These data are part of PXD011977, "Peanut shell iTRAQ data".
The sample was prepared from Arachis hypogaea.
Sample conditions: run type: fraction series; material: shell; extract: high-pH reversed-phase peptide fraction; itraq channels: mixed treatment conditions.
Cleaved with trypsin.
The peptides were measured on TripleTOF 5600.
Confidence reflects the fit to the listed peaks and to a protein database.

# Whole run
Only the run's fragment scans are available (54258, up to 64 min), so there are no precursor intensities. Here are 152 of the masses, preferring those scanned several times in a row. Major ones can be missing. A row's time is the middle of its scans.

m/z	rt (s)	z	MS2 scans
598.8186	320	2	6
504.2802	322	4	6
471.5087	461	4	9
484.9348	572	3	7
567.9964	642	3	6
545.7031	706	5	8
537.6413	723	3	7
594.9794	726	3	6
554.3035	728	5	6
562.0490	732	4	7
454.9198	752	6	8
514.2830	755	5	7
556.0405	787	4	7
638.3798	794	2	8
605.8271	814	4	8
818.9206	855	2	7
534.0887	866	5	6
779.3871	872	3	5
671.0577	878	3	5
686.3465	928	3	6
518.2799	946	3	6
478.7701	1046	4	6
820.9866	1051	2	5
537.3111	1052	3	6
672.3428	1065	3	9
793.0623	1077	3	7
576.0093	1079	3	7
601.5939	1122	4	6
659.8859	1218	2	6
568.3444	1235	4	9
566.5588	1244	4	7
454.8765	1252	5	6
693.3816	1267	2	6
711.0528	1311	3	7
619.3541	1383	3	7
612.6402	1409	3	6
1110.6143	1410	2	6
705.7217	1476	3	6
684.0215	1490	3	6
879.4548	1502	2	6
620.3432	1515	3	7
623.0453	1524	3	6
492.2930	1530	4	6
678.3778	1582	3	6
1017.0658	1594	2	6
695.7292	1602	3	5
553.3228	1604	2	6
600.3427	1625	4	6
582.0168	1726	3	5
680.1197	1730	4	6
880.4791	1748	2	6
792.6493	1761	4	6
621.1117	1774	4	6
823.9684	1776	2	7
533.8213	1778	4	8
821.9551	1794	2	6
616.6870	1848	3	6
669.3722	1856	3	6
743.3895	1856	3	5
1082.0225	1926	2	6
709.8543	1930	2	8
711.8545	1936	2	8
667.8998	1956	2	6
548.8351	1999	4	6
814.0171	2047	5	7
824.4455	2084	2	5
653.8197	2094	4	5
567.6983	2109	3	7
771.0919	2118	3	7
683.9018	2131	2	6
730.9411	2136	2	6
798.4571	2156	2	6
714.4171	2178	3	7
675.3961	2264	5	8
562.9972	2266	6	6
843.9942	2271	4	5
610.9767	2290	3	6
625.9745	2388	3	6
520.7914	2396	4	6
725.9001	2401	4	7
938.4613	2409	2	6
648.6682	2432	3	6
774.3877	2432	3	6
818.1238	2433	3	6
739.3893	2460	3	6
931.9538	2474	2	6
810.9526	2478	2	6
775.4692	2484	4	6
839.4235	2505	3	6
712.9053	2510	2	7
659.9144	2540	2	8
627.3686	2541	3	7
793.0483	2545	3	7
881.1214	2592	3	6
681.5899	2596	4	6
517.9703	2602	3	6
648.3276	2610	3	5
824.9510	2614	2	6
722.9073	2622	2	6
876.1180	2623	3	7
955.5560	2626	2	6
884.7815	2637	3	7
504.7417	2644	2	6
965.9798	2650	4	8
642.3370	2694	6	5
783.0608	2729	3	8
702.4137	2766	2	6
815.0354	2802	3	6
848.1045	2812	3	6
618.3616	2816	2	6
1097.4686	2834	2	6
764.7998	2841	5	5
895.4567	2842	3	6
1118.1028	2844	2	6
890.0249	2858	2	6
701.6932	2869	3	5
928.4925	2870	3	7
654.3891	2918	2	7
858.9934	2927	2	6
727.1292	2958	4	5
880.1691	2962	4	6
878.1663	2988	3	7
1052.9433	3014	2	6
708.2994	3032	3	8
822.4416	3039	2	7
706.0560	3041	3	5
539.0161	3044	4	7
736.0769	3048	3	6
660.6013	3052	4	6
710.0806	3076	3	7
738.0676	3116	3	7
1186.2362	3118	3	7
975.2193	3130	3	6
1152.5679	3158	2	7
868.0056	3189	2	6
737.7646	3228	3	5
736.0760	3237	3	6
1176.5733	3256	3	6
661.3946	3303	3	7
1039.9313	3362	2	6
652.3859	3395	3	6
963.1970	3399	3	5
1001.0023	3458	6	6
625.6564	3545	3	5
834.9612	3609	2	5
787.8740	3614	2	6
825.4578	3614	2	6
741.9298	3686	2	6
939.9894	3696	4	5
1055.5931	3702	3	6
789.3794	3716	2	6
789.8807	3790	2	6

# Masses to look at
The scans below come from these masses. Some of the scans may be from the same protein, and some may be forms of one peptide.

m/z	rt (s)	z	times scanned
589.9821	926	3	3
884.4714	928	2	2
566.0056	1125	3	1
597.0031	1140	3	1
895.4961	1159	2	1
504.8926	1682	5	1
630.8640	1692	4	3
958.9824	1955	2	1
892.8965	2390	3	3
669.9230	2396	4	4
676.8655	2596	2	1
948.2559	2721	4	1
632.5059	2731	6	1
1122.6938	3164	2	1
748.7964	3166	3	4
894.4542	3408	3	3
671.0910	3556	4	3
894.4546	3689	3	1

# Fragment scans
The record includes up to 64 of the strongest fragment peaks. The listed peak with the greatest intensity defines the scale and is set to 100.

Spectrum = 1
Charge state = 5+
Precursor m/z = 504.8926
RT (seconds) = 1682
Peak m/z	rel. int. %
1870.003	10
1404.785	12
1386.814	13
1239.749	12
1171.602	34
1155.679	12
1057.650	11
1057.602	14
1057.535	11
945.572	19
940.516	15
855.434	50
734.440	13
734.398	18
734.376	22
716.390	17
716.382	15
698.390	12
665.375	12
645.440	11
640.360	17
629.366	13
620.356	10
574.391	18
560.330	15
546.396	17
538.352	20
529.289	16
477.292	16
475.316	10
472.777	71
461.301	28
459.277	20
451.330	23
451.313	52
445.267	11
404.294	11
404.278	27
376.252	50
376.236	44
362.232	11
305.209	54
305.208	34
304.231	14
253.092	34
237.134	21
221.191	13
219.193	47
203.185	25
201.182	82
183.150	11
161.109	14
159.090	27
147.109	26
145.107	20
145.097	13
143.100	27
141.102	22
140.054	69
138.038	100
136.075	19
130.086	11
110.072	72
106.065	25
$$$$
Top candidate: [+304.2054]-ASIRPDIVTFVHDNISK[+304.2054]
Chance of being right: 90%
Not ruled out: nothing close
Peak assignments: Imm-H = 110.072; b1 = 376.252; b2-H2O = 445.267; y1 = 451.313; b6(2+) = 472.777; y2 = 538.352; b9(2+) = 629.366; b7 = 1057.650; b9-H2O = 1239.749; b10-H2O = 1386.814; b14 = 1870.003

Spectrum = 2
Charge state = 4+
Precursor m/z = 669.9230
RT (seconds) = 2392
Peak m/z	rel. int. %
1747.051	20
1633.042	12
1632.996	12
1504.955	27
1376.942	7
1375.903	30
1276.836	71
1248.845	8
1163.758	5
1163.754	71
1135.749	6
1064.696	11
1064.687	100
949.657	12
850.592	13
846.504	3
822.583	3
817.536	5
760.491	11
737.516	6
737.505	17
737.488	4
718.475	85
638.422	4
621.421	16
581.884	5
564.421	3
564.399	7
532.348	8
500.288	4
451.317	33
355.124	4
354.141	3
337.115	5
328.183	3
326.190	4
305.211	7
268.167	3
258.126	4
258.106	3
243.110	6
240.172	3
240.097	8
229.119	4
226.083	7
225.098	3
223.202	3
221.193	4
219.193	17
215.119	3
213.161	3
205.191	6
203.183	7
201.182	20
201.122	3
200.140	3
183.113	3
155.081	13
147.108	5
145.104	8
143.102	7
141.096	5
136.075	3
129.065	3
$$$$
Top candidate: [+304.2054]-K[+304.2054]IVDVLVEQNIVPGIK[+304.2054]
Chance of being right: 99%
Not ruled out: nothing close
Peak assignments: int. PG = 155.081; int. VE-CO = 201.122; int. IV = 213.161; int. VE = 229.119; int. EQ-H2O = 240.097; int. QN = 243.110; int. EQ = 258.106; int. PGI = 268.167; whole tag = 305.211; int. IVD = 328.183; y1 = 451.317; y2 = 564.399; y3 = 621.421; y4 = 718.475; b1 = 737.516; y5 = 817.536; b2 = 850.592; b3 = 949.657; b4 = 1064.696; b5 = 1163.758; a6 = 1248.845; b6 = 1276.836; b7 = 1375.903; b8 = 1504.955; b9 = 1632.996; b10 = 1747.051

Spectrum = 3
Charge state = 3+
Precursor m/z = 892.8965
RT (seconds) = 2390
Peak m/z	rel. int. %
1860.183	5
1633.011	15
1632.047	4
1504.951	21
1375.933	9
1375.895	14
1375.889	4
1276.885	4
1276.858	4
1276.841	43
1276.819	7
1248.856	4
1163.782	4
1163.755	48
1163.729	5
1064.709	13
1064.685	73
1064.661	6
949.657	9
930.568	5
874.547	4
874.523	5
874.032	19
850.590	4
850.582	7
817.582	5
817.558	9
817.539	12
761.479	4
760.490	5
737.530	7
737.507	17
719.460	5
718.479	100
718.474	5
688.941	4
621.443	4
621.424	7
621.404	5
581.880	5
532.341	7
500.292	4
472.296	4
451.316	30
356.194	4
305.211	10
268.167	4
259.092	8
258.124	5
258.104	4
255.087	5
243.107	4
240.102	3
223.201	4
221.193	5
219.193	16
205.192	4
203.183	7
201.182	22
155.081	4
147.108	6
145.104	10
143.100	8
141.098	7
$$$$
Same neutral mass as scan 2, at another charge and at about the same time. Shared peaks include that scan's b6, b7, b8, b9, y1, y3, y4 and y5.
Top candidate: [+304.2054]-K[+304.2054]IVDVLVEQNIVPGIK[+304.2054]
Chance of being right: 99%
Not ruled out: nothing close
Peak assignments: int. PG = 155.081; int. QN = 243.107; int. PGI = 268.167; whole tag = 305.211; y1 = 451.316; y3 = 621.424; y4 = 718.479; b1 = 737.507; y5 = 817.539; b2 = 850.590; b10(2+) = 874.032; b11(2+) = 930.568; b3 = 949.657; b4 = 1064.685; b5 = 1163.755; b6 = 1276.841; b7 = 1375.895; b8 = 1504.951; b9 = 1633.011

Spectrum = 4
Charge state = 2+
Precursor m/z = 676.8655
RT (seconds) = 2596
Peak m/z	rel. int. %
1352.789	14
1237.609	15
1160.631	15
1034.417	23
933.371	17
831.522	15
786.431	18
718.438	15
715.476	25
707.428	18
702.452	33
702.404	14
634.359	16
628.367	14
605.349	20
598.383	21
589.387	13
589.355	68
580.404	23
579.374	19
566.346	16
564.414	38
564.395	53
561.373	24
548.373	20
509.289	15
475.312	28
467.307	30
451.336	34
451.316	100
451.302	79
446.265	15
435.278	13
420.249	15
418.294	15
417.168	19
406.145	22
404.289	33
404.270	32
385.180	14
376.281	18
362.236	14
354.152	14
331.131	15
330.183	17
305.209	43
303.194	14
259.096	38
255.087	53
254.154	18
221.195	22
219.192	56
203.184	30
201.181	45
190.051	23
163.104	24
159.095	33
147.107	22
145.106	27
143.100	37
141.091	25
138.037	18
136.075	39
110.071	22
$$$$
Top candidate: no reliable match

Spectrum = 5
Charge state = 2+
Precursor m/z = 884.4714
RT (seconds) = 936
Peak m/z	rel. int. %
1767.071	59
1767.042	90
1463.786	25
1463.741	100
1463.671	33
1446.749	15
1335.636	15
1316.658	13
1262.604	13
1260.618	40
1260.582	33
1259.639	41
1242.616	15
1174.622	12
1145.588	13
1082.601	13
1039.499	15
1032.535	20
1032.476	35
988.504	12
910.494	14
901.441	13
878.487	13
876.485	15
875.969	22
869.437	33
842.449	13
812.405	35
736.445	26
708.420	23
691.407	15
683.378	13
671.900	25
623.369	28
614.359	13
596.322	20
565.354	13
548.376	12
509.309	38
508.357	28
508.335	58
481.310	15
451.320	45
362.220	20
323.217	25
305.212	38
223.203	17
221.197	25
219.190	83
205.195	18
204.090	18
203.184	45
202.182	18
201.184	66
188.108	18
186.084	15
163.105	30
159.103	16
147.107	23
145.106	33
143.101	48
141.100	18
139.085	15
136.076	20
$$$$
Top candidate: [+304.2054]-GFSSEGYIDGK[+304.2054]
Chance of being right: 99%
Not ruled out: nothing close
Peak assignments: Imm-Y = 136.076; whole tag = 305.212; y1 = 451.320; a2 = 481.310; y2 = 508.335; b2 = 509.309; y3 = 623.369; b4 = 683.378; y4 = 736.445; b5 = 812.405; b6 = 869.437; p-NH3(2+) = 875.969; b7 = 1032.476; b8 = 1145.588; b9-H2O = 1242.616; y9 = 1259.639; b9 = 1260.618

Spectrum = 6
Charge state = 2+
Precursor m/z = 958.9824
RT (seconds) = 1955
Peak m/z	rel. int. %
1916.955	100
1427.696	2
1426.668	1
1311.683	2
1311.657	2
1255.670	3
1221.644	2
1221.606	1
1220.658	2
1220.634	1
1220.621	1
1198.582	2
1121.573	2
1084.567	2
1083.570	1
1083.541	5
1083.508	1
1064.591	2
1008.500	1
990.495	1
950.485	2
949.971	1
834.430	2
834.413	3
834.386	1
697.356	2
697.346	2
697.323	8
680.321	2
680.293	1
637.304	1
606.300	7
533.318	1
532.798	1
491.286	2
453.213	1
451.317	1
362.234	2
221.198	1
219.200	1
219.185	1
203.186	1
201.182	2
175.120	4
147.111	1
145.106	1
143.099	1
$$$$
Top candidate: [+304.2054]-GEDLDSSLVPFYDR
Chance of being right: 99%
Not ruled out: nothing close
Peak assignments: y1 = 175.120; b1 = 362.234; y3 = 453.213; b2 = 491.286; b3 = 606.300; y5-NH3 = 680.293; y5 = 697.323; b5 = 834.413; p-H2O(2+) = 949.971; p-NH3(2+) = 950.485; y9 = 1083.541; b8 = 1121.573; y10 = 1198.582; b9 = 1220.634; y11 = 1311.657; y12 = 1426.668; p = 1916.955

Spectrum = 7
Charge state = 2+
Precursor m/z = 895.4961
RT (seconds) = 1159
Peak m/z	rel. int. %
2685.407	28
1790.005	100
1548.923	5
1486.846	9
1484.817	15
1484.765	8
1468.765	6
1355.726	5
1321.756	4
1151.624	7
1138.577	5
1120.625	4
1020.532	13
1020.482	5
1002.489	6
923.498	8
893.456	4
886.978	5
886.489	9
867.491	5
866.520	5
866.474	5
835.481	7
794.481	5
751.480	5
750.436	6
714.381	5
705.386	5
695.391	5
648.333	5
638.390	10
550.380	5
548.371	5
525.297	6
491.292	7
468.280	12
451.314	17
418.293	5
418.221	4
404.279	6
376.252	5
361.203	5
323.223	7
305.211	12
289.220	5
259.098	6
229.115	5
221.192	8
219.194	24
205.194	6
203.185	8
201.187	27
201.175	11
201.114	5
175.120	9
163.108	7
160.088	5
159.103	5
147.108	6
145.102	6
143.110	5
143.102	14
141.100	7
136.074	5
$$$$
Top candidate: [+304.2054]-YGLLDETQNK[+304.2054] via the M+1 peak
Chance of being right: 99%
Not ruled out: nothing close
Peak assignments: Imm-Y = 136.074; y1 = 451.314; b1 = 468.280; b2 = 525.297; b3 = 638.390; b4 = 751.480; y4 = 794.481; p-NH3(2+) = 886.489; y5 = 923.498; y6-H2O = 1020.532; y7 = 1151.624; y9 = 1321.756

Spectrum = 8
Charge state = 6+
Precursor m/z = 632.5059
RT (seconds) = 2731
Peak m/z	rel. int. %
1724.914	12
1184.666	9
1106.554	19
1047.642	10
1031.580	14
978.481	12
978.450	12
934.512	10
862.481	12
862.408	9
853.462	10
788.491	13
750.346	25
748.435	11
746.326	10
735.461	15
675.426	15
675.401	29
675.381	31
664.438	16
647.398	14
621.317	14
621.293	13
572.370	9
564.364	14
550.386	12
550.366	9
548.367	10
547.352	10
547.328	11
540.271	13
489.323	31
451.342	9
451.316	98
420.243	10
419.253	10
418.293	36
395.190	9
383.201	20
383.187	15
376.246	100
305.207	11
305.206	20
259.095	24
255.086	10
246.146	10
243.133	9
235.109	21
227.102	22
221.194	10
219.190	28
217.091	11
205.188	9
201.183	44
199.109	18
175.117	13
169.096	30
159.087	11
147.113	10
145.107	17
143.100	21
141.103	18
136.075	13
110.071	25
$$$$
Top candidate: [+304.2054]-AITTGWLHPSINQFNPEPAVDFDTVANVK[+304.2054]
Chance of being right: 90%
Not ruled out: nothing close
Peak assignments: Imm-H = 110.071; b1 = 376.246; int. PEPA = 395.190; y1 = 451.316; b2 = 489.323; int. PSINQ = 540.271; y2 = 550.386; b3-H2O = 572.370; y3-NH3 = 647.398; y3 = 664.438; y4 = 735.461; b5 = 748.435; b13-H2O(2+) = 853.462; b13(2+) = 862.481; b6 = 934.512; b8 = 1184.666

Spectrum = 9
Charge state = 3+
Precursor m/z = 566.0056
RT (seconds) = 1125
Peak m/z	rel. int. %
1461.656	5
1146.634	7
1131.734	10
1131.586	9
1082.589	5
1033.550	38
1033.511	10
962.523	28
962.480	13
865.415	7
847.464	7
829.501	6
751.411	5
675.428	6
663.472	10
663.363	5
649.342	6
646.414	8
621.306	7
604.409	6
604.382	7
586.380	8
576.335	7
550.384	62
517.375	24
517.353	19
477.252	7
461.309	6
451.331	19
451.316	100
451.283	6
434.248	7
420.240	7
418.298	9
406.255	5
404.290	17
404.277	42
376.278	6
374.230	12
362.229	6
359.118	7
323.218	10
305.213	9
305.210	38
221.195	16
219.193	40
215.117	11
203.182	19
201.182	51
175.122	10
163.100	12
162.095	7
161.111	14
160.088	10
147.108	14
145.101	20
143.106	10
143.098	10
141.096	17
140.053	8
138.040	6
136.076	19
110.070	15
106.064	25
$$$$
Top candidate: [+304.2054]-VISAGDDALVK[+304.2054]
Chance of being right: 99%
Not ruled out: nothing close
Peak assignments: whole tag = 305.213; int. AGDD = 359.118; b1 = 404.277; y1 = 451.316; b2 = 517.375; y2 = 550.384; b3-H2O = 586.380; b3 = 604.409; y3 = 663.472; b4 = 675.428; b7 = 962.523; b8 = 1033.550; b9 = 1146.634

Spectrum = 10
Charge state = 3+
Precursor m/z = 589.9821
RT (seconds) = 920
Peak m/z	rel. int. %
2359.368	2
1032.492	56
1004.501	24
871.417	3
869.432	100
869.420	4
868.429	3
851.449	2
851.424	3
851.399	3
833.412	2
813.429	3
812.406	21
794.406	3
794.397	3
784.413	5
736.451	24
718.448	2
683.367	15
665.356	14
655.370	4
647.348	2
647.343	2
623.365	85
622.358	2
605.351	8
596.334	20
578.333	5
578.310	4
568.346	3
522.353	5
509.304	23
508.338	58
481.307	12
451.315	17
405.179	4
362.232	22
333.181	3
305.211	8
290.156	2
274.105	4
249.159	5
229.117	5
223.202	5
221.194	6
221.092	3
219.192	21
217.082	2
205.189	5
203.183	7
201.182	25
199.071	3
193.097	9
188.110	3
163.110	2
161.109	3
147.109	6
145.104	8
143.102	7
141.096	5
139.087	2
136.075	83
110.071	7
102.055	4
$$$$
Same neutral mass as scan 5, at another charge and at about the same time. Recurring here: scan 5's b4, b5, b6, b7, y1, y2, y3 and y4.
Top candidate: [+304.2054]-GFSSEGYIDGK[+304.2054]
Chance of being right: 99%
Not ruled out: nothing close
Peak assignments: Imm-E = 102.055; Imm-Y = 136.075; int. GY-CO = 193.097; int. SE-H2O = 199.071; int. SE = 217.082; int. GY = 221.092; int. ID = 229.117; int. SEG = 274.105; whole tag = 305.211; b1 = 362.232; y1 = 451.315; a2 = 481.307; y2 = 508.338; b2 = 509.304; a3 = 568.346; b3-H2O = 578.333; b3 = 596.334; y3-H2O = 605.351; y3 = 623.365; a4 = 655.370; b4-H2O = 665.356; b4 = 683.367; y4-H2O = 718.448; y4 = 736.451; a5 = 784.413; b5-H2O = 794.397; b5 = 812.406; b6-H2O = 851.424; b6 = 869.432; a7 = 1004.501; b7 = 1032.492

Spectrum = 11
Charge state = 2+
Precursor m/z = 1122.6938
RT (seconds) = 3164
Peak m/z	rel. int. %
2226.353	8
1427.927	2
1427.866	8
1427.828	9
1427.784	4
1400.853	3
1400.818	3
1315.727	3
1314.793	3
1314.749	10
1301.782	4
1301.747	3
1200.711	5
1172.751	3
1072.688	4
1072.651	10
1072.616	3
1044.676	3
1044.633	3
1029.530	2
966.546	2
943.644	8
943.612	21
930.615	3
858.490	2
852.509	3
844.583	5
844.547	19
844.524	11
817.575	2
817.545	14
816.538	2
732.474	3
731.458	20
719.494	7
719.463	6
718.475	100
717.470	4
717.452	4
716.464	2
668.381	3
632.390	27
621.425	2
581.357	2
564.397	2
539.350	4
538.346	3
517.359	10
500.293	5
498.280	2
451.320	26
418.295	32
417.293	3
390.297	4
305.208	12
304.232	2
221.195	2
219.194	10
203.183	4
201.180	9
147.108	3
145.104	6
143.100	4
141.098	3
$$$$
Compared with scan 2, the neutral mass is about 432.29 Da lighter. The peaks in common include scan 2's y1, y2, y3, y4 and y5. Shifted by that mass: that scan's b2 to 418.295 (b1 here), b3 to 517.359 (b2 here), b5 to 731.458 (b4 here), b6 to 844.547 (b5 here), b7 to 943.612 (b6 here).
Top candidate: [+304.2054]-IVDVLVEQNIVPGIK[+304.2054]
Chance of being right: 99%
Not ruled out: nothing close
Peak assignments: a1 = 390.297; b1 = 418.295; y1 = 451.320; b2 = 517.359; y2 = 564.397; y3 = 621.425; b3 = 632.390; y4 = 718.475; b4 = 731.458; y5 = 817.545; b5 = 844.547; y6 = 930.615; b6 = 943.612; y7 = 1044.676; b7 = 1072.651; y8 = 1172.751; b8 = 1200.711; y9 = 1301.782; b9 = 1314.749; y10 = 1400.853; b10 = 1427.828

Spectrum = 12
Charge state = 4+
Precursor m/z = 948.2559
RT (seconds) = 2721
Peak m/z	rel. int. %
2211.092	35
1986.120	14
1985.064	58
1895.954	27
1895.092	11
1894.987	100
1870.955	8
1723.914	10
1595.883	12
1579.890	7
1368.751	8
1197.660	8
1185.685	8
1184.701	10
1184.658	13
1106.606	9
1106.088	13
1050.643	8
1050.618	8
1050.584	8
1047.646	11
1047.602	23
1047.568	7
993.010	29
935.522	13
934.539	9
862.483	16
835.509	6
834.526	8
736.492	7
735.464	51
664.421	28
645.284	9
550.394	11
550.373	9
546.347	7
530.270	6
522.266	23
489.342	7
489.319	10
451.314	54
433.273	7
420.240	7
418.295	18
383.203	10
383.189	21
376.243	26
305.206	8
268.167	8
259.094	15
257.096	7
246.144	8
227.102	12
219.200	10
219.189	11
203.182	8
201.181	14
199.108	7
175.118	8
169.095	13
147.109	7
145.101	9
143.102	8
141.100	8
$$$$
Same neutral mass as scan 8, at another charge and at about the same time. The peaks in common include scan 8's b1, b8, b13(2+), y1, y2 and y4.
Top candidate: [+304.2054]-AITTGWLHPSINQFNPEPAVDFDTVANVK[+304.2054]
Chance of being right: 99%
Not ruled out: nothing close
Peak assignments: int. PAV = 268.167; b1 = 376.243; int. PAVD = 383.189; y1 = 451.314; b2 = 489.342; y2 = 550.394; int. PAVDFD = 645.284; y3 = 664.421; y4 = 735.464; y5 = 834.526; b13(2+) = 862.483; b6 = 934.539; b7 = 1047.602; y7 = 1050.618; b17(2+) = 1106.088; b8 = 1184.658; y8 = 1197.660; b10 = 1368.751; y12 = 1579.890; b12 = 1595.883; b13 = 1723.914; b15 = 1985.064

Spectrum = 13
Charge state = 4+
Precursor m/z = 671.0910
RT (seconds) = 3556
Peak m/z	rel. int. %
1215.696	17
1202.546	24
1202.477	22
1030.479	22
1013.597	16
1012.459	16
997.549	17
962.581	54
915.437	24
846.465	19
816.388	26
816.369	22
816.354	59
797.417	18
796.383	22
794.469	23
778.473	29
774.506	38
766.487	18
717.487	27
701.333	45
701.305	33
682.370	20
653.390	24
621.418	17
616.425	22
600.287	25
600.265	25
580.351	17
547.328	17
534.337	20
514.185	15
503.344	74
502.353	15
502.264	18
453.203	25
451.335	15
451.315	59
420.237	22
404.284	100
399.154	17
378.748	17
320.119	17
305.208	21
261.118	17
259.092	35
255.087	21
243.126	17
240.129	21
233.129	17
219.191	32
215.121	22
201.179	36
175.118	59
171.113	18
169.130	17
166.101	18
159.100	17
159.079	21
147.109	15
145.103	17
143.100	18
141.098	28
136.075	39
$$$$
Top candidate: [+304.2054]-VVITGMGLASVFGN[+0.9840]DVDTFYDR
Chance of being right: 45%
Not ruled out: [+304.2054]-VVITGMGLASVFGNDVDTFYDR via the M+1 peak, probability 40%
A deamidated peptide is hard to tell from a heavier isotope of the unmodified one.
Peak assignments under the best match: Imm-Y = 136.075; y1 = 175.118; b1 = 404.284; y3 = 453.203; b2 = 503.344; y4 = 600.287; b3 = 616.425; y5 = 701.333; b4 = 717.487; b5 = 774.506; y6 = 816.354; y7 = 915.437; b7 = 962.581; y10 = 1202.477; b10-H2O = 1215.696

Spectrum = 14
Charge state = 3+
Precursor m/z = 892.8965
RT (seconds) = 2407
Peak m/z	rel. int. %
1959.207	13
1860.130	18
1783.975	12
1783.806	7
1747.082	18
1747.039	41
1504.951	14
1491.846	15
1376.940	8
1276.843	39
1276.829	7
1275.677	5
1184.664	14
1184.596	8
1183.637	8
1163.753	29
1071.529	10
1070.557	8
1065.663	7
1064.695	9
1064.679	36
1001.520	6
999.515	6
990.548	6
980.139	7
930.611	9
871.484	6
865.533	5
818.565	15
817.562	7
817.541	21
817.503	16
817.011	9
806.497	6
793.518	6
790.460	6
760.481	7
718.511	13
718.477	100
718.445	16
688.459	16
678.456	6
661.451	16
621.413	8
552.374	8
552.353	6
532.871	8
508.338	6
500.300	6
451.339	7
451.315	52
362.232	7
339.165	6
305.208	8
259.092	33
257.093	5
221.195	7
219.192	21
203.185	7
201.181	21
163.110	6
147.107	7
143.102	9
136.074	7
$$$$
Same precursor as scan 3 and at about the same time. The peaks in common include that scan's b4, b5, b6, b8, y1, y3, y4 and y5.
Top candidate: [+304.2054]-K[+304.2054]IVDVLVEQNIVPGIK[+304.2054]
Chance of being right: 99%
Not ruled out: nothing close
Peak assignments: y1 = 451.315; y3 = 621.413; b7(2+) = 688.459; y4 = 718.477; b9(2+) = 817.011; y5 = 817.541; y6 = 930.611; b4 = 1064.695; b5 = 1163.753; b6 = 1276.843; b8 = 1504.951; b10 = 1747.039; b11 = 1860.130; b12 = 1959.207

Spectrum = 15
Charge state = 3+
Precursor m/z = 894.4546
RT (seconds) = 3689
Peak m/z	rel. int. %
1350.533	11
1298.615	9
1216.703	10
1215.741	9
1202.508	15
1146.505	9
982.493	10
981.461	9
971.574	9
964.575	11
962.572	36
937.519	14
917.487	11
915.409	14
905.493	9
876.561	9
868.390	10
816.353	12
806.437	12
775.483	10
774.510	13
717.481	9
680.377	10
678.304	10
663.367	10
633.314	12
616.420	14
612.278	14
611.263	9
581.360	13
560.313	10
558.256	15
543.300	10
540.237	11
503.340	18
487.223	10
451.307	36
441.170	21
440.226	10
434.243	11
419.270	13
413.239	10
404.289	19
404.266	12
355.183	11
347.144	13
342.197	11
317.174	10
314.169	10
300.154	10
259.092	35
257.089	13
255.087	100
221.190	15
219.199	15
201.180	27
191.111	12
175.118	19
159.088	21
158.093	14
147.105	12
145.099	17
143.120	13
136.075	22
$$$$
Top candidate: [+304.2054]-VVITGMGLASVFGN[+0.9840]DVDTFYDR
Chance of being right: 65%
Not ruled out: [+304.2054]-VVITGMGLASVFGNDVDTFYDR via the M+1 peak, probability 15%
A deamidated peptide is hard to tell from a heavier isotope of the unmodified one.
Peak assignments under the best match: Imm-Y = 136.075; y1-NH3 = 158.093; y1 = 175.118; b1 = 404.289; b2 = 503.340; b4 = 717.481; b5 = 774.510; y6 = 816.353; y7 = 915.409; b7 = 962.572; y10 = 1202.508

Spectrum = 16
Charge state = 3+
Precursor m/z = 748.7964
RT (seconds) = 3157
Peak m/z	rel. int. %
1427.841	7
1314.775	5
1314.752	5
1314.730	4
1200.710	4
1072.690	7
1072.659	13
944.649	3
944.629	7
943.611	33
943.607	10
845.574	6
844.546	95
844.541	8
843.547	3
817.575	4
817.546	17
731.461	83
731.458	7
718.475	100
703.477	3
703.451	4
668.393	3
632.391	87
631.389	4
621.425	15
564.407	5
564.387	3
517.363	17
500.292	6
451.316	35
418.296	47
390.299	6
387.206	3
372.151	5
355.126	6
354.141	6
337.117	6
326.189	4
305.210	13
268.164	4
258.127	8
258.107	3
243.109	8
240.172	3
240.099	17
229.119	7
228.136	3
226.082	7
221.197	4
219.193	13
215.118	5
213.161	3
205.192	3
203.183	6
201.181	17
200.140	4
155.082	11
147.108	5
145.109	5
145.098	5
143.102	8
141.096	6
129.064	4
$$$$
The same neutral mass as scan 11, at another charge and at about the same time. Shared peaks include scan 11's b8, b9, b10, y1, y2, y3, y4 and y5.
Top candidate: [+304.2054]-IVDVLVEQNIVPGIK[+304.2054]
Chance of being right: 99%
Not ruled out: nothing close
Peak assignments: int. PG = 155.082; int. NI-CO = 200.140; int. VL = 213.161; int. NI = 228.136; int. VE = 229.119; int. EQ-H2O = 240.099; int. QN = 243.109; int. EQ = 258.107; int. PGI = 268.164; whole tag = 305.210; int. EQN-H2O = 354.141; int. EQN = 372.151; a1 = 390.299; b1 = 418.296; y1 = 451.316; b2 = 517.363; y2 = 564.407; y3 = 621.425; b3 = 632.391; y4 = 718.475; b4 = 731.461; y5 = 817.546; b5 = 844.546; b6 = 943.611; b7 = 1072.659; b8 = 1200.710; b9 = 1314.752; b10 = 1427.841

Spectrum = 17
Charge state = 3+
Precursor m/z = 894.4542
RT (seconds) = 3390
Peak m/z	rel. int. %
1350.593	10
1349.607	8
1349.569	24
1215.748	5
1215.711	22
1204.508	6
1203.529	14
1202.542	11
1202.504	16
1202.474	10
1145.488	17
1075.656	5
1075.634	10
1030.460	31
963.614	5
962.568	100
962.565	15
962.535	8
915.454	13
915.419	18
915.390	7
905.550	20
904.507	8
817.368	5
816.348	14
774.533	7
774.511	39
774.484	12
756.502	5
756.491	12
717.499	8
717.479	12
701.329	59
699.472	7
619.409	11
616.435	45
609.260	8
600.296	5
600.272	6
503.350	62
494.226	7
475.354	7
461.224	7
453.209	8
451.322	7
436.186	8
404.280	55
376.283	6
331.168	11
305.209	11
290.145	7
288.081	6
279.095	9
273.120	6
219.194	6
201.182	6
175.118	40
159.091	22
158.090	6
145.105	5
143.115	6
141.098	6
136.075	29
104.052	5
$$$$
Top candidate: [+304.2054]-VVITGMGLASVFGN[+0.9840]DVDTFYDR
Chance of being right: 99%
Not ruled out: nothing close
Peak assignments: Imm-M = 104.052; Imm-Y = 136.075; y1-NH3 = 158.090; y1 = 175.118; y2-NH3 = 273.120; int. GN[+0.9840]D = 288.081; y2 = 290.145; a1 = 376.283; b1 = 404.280; y3-NH3 = 436.186; y3 = 453.209; a2 = 475.354; b2 = 503.350; y4 = 600.272; b3 = 616.435; b4-H2O = 699.472; y5 = 701.329; b4 = 717.479; b5-H2O = 756.491; b5 = 774.511; y6 = 816.348; b6 = 905.550; y7 = 915.419; b7 = 962.565; y8 = 1030.460; b8 = 1075.656; y9 = 1145.488; y10 = 1202.504; b10-H2O = 1215.711; y11 = 1349.569

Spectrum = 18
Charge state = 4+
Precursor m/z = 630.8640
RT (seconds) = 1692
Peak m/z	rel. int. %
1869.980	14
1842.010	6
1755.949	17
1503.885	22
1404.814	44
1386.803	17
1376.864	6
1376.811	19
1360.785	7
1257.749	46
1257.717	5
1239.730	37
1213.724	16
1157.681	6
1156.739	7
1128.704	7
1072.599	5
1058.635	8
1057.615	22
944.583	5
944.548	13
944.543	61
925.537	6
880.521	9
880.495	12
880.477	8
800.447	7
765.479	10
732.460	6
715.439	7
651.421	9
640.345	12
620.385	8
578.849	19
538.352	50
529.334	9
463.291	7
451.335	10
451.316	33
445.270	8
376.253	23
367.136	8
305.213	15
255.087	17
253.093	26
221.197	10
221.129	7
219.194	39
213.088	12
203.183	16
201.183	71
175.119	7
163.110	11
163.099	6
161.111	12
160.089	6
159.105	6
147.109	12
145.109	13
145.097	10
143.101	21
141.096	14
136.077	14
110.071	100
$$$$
Same neutral mass as scan 1, in a different charge state and at about the same time. Shared peaks include scan 1's b1, b14, y1 and y2.
Top candidate: [+304.2054]-ASIRPDIVTFVHDNISK[+304.2054]
Chance of being right: 99%
Not ruled out: nothing close
Peak assignments: Imm-H = 110.071; int. PD = 213.088; int. HD = 253.093; whole tag = 305.213; int. HDN = 367.136; b1 = 376.253; b2-H2O = 445.270; y1 = 451.316; y2 = 538.352; b8(2+) = 578.849; y3 = 651.421; b4-NH3 = 715.439; b4 = 732.460; y4 = 765.479; y5 = 880.495; b6 = 944.548; b7 = 1057.615; b9-H2O = 1239.730; b9 = 1257.749; a10 = 1376.811; b10-H2O = 1386.803; b10 = 1404.814; b11 = 1503.885; b13 = 1755.949; a14 = 1842.010; b14 = 1869.980

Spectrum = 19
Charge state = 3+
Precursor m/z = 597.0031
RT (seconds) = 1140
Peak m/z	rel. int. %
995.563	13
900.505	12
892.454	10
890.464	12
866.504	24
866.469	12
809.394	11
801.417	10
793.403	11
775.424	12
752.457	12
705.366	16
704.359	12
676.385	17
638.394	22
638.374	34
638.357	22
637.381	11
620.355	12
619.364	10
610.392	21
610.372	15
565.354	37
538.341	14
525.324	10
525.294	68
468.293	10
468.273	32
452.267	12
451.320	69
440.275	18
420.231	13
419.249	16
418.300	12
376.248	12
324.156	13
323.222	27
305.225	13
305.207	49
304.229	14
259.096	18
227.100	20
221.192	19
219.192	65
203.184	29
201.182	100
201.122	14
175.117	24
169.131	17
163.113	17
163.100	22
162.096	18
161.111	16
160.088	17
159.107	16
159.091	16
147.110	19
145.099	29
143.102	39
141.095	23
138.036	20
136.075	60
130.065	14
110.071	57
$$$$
Top candidate: [+304.2054]-YGLLDETQNK[+304.2054]
Chance of being right: 99%
Not ruled out: nothing close
Peak assignments: Imm-Y = 136.075; a1 = 440.275; y1 = 451.320; b1 = 468.273; b2 = 525.294; y2 = 565.354; a3 = 610.392; b3-H2O = 620.355; b3 = 638.374; y3-NH3 = 676.385; b5 = 866.504

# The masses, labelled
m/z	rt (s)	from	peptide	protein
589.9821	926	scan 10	[+304.2054]-GFSSEGYIDGK[+304.2054]	3-oxoacyl-[acyl-carrier-protein] synthase I, chloroplastic (A0A445DMI3)
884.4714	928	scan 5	[+304.2054]-GFSSEGYIDGK[+304.2054]	3-oxoacyl-[acyl-carrier-protein] synthase I, chloroplastic (A0A445DMI3)
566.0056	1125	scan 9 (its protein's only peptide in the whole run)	[+304.2054]-VISAGDDALVK[+304.2054]	U3 small nucleolar RNA-associated protein 15 C-terminal domain-containing protein (A0A445E629) (rests on one peptide)
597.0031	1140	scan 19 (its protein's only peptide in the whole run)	[+304.2054]-YGLLDETQNK[+304.2054]	Uncharacterized protein (A0A445B116) (rests on one peptide)
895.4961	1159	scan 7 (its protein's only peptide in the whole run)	[+304.2054]-YGLLDETQNK[+304.2054] via the M+1 peak	Uncharacterized protein (A0A445B116) (rests on one peptide)
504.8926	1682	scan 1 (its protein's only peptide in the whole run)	[+304.2054]-ASIRPDIVTFVHDNISK[+304.2054]	60S ribosomal protein L4/L1 (A0A075BIU4) (rests on one peptide)
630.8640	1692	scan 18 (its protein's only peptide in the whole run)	[+304.2054]-ASIRPDIVTFVHDNISK[+304.2054]	60S ribosomal protein L4/L1 (A0A075BIU4) (rests on one peptide)
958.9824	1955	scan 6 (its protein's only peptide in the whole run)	[+304.2054]-GEDLDSSLVPFYDR	Spermidine hydroxycinnamoyl transferase (A0A444YRA6) (rests on one peptide)
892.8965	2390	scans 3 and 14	[+304.2054]-K[+304.2054]IVDVLVEQNIVPGIK[+304.2054]	Fructose-bisphosphate aldolase (A0A445E302)
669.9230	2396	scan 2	[+304.2054]-K[+304.2054]IVDVLVEQNIVPGIK[+304.2054]	Fructose-bisphosphate aldolase (A0A445E302)
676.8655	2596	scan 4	unassigned	-
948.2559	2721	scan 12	[+304.2054]-AITTGWLHPSINQFNPEPAVDFDTVANVK[+304.2054]	3-oxoacyl-[acyl-carrier-protein] synthase I, chloroplastic (A0A445DMI3)
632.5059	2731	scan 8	[+304.2054]-AITTGWLHPSINQFNPEPAVDFDTVANVK[+304.2054]	3-oxoacyl-[acyl-carrier-protein] synthase I, chloroplastic (A0A445DMI3)
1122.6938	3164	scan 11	[+304.2054]-IVDVLVEQNIVPGIK[+304.2054]	Fructose-bisphosphate aldolase (A0A445E302)
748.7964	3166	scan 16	[+304.2054]-IVDVLVEQNIVPGIK[+304.2054]	Fructose-bisphosphate aldolase (A0A445E302)
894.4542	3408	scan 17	[+304.2054]-VVITGMGLASVFGN[+0.9840]DVDTFYDR	3-oxoacyl-[acyl-carrier-protein] synthase I, chloroplastic (A0A445DMI3)
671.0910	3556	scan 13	[+304.2054]-VVITGMGLASVFGN[+0.9840]DVDTFYDR (uncertain)	3-oxoacyl-[acyl-carrier-protein] synthase I, chloroplastic (A0A445DMI3)
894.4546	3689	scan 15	[+304.2054]-VVITGMGLASVFGN[+0.9840]DVDTFYDR (uncertain)	3-oxoacyl-[acyl-carrier-protein] synthase I, chloroplastic (A0A445DMI3), if the peptide is right

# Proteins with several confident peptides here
- Scans 2, 3, 11, 14 and 16: 2 peptides of Fructose-bisphosphate aldolase (Ahy_A03g016351, A0A445E302). These scans cover residues 133-148 of its 400 residues.
- Scans 5, 8, 10, 12, 13 and 17: 3 peptides of 3-oxoacyl-[acyl-carrier-protein] synthase I, chloroplastic (Ahy_A03g010415, A0A445DMI3). These scans cover residues 60-81, 110-120 and 413-441 of its 470 residues. Scan 15 may belong here too.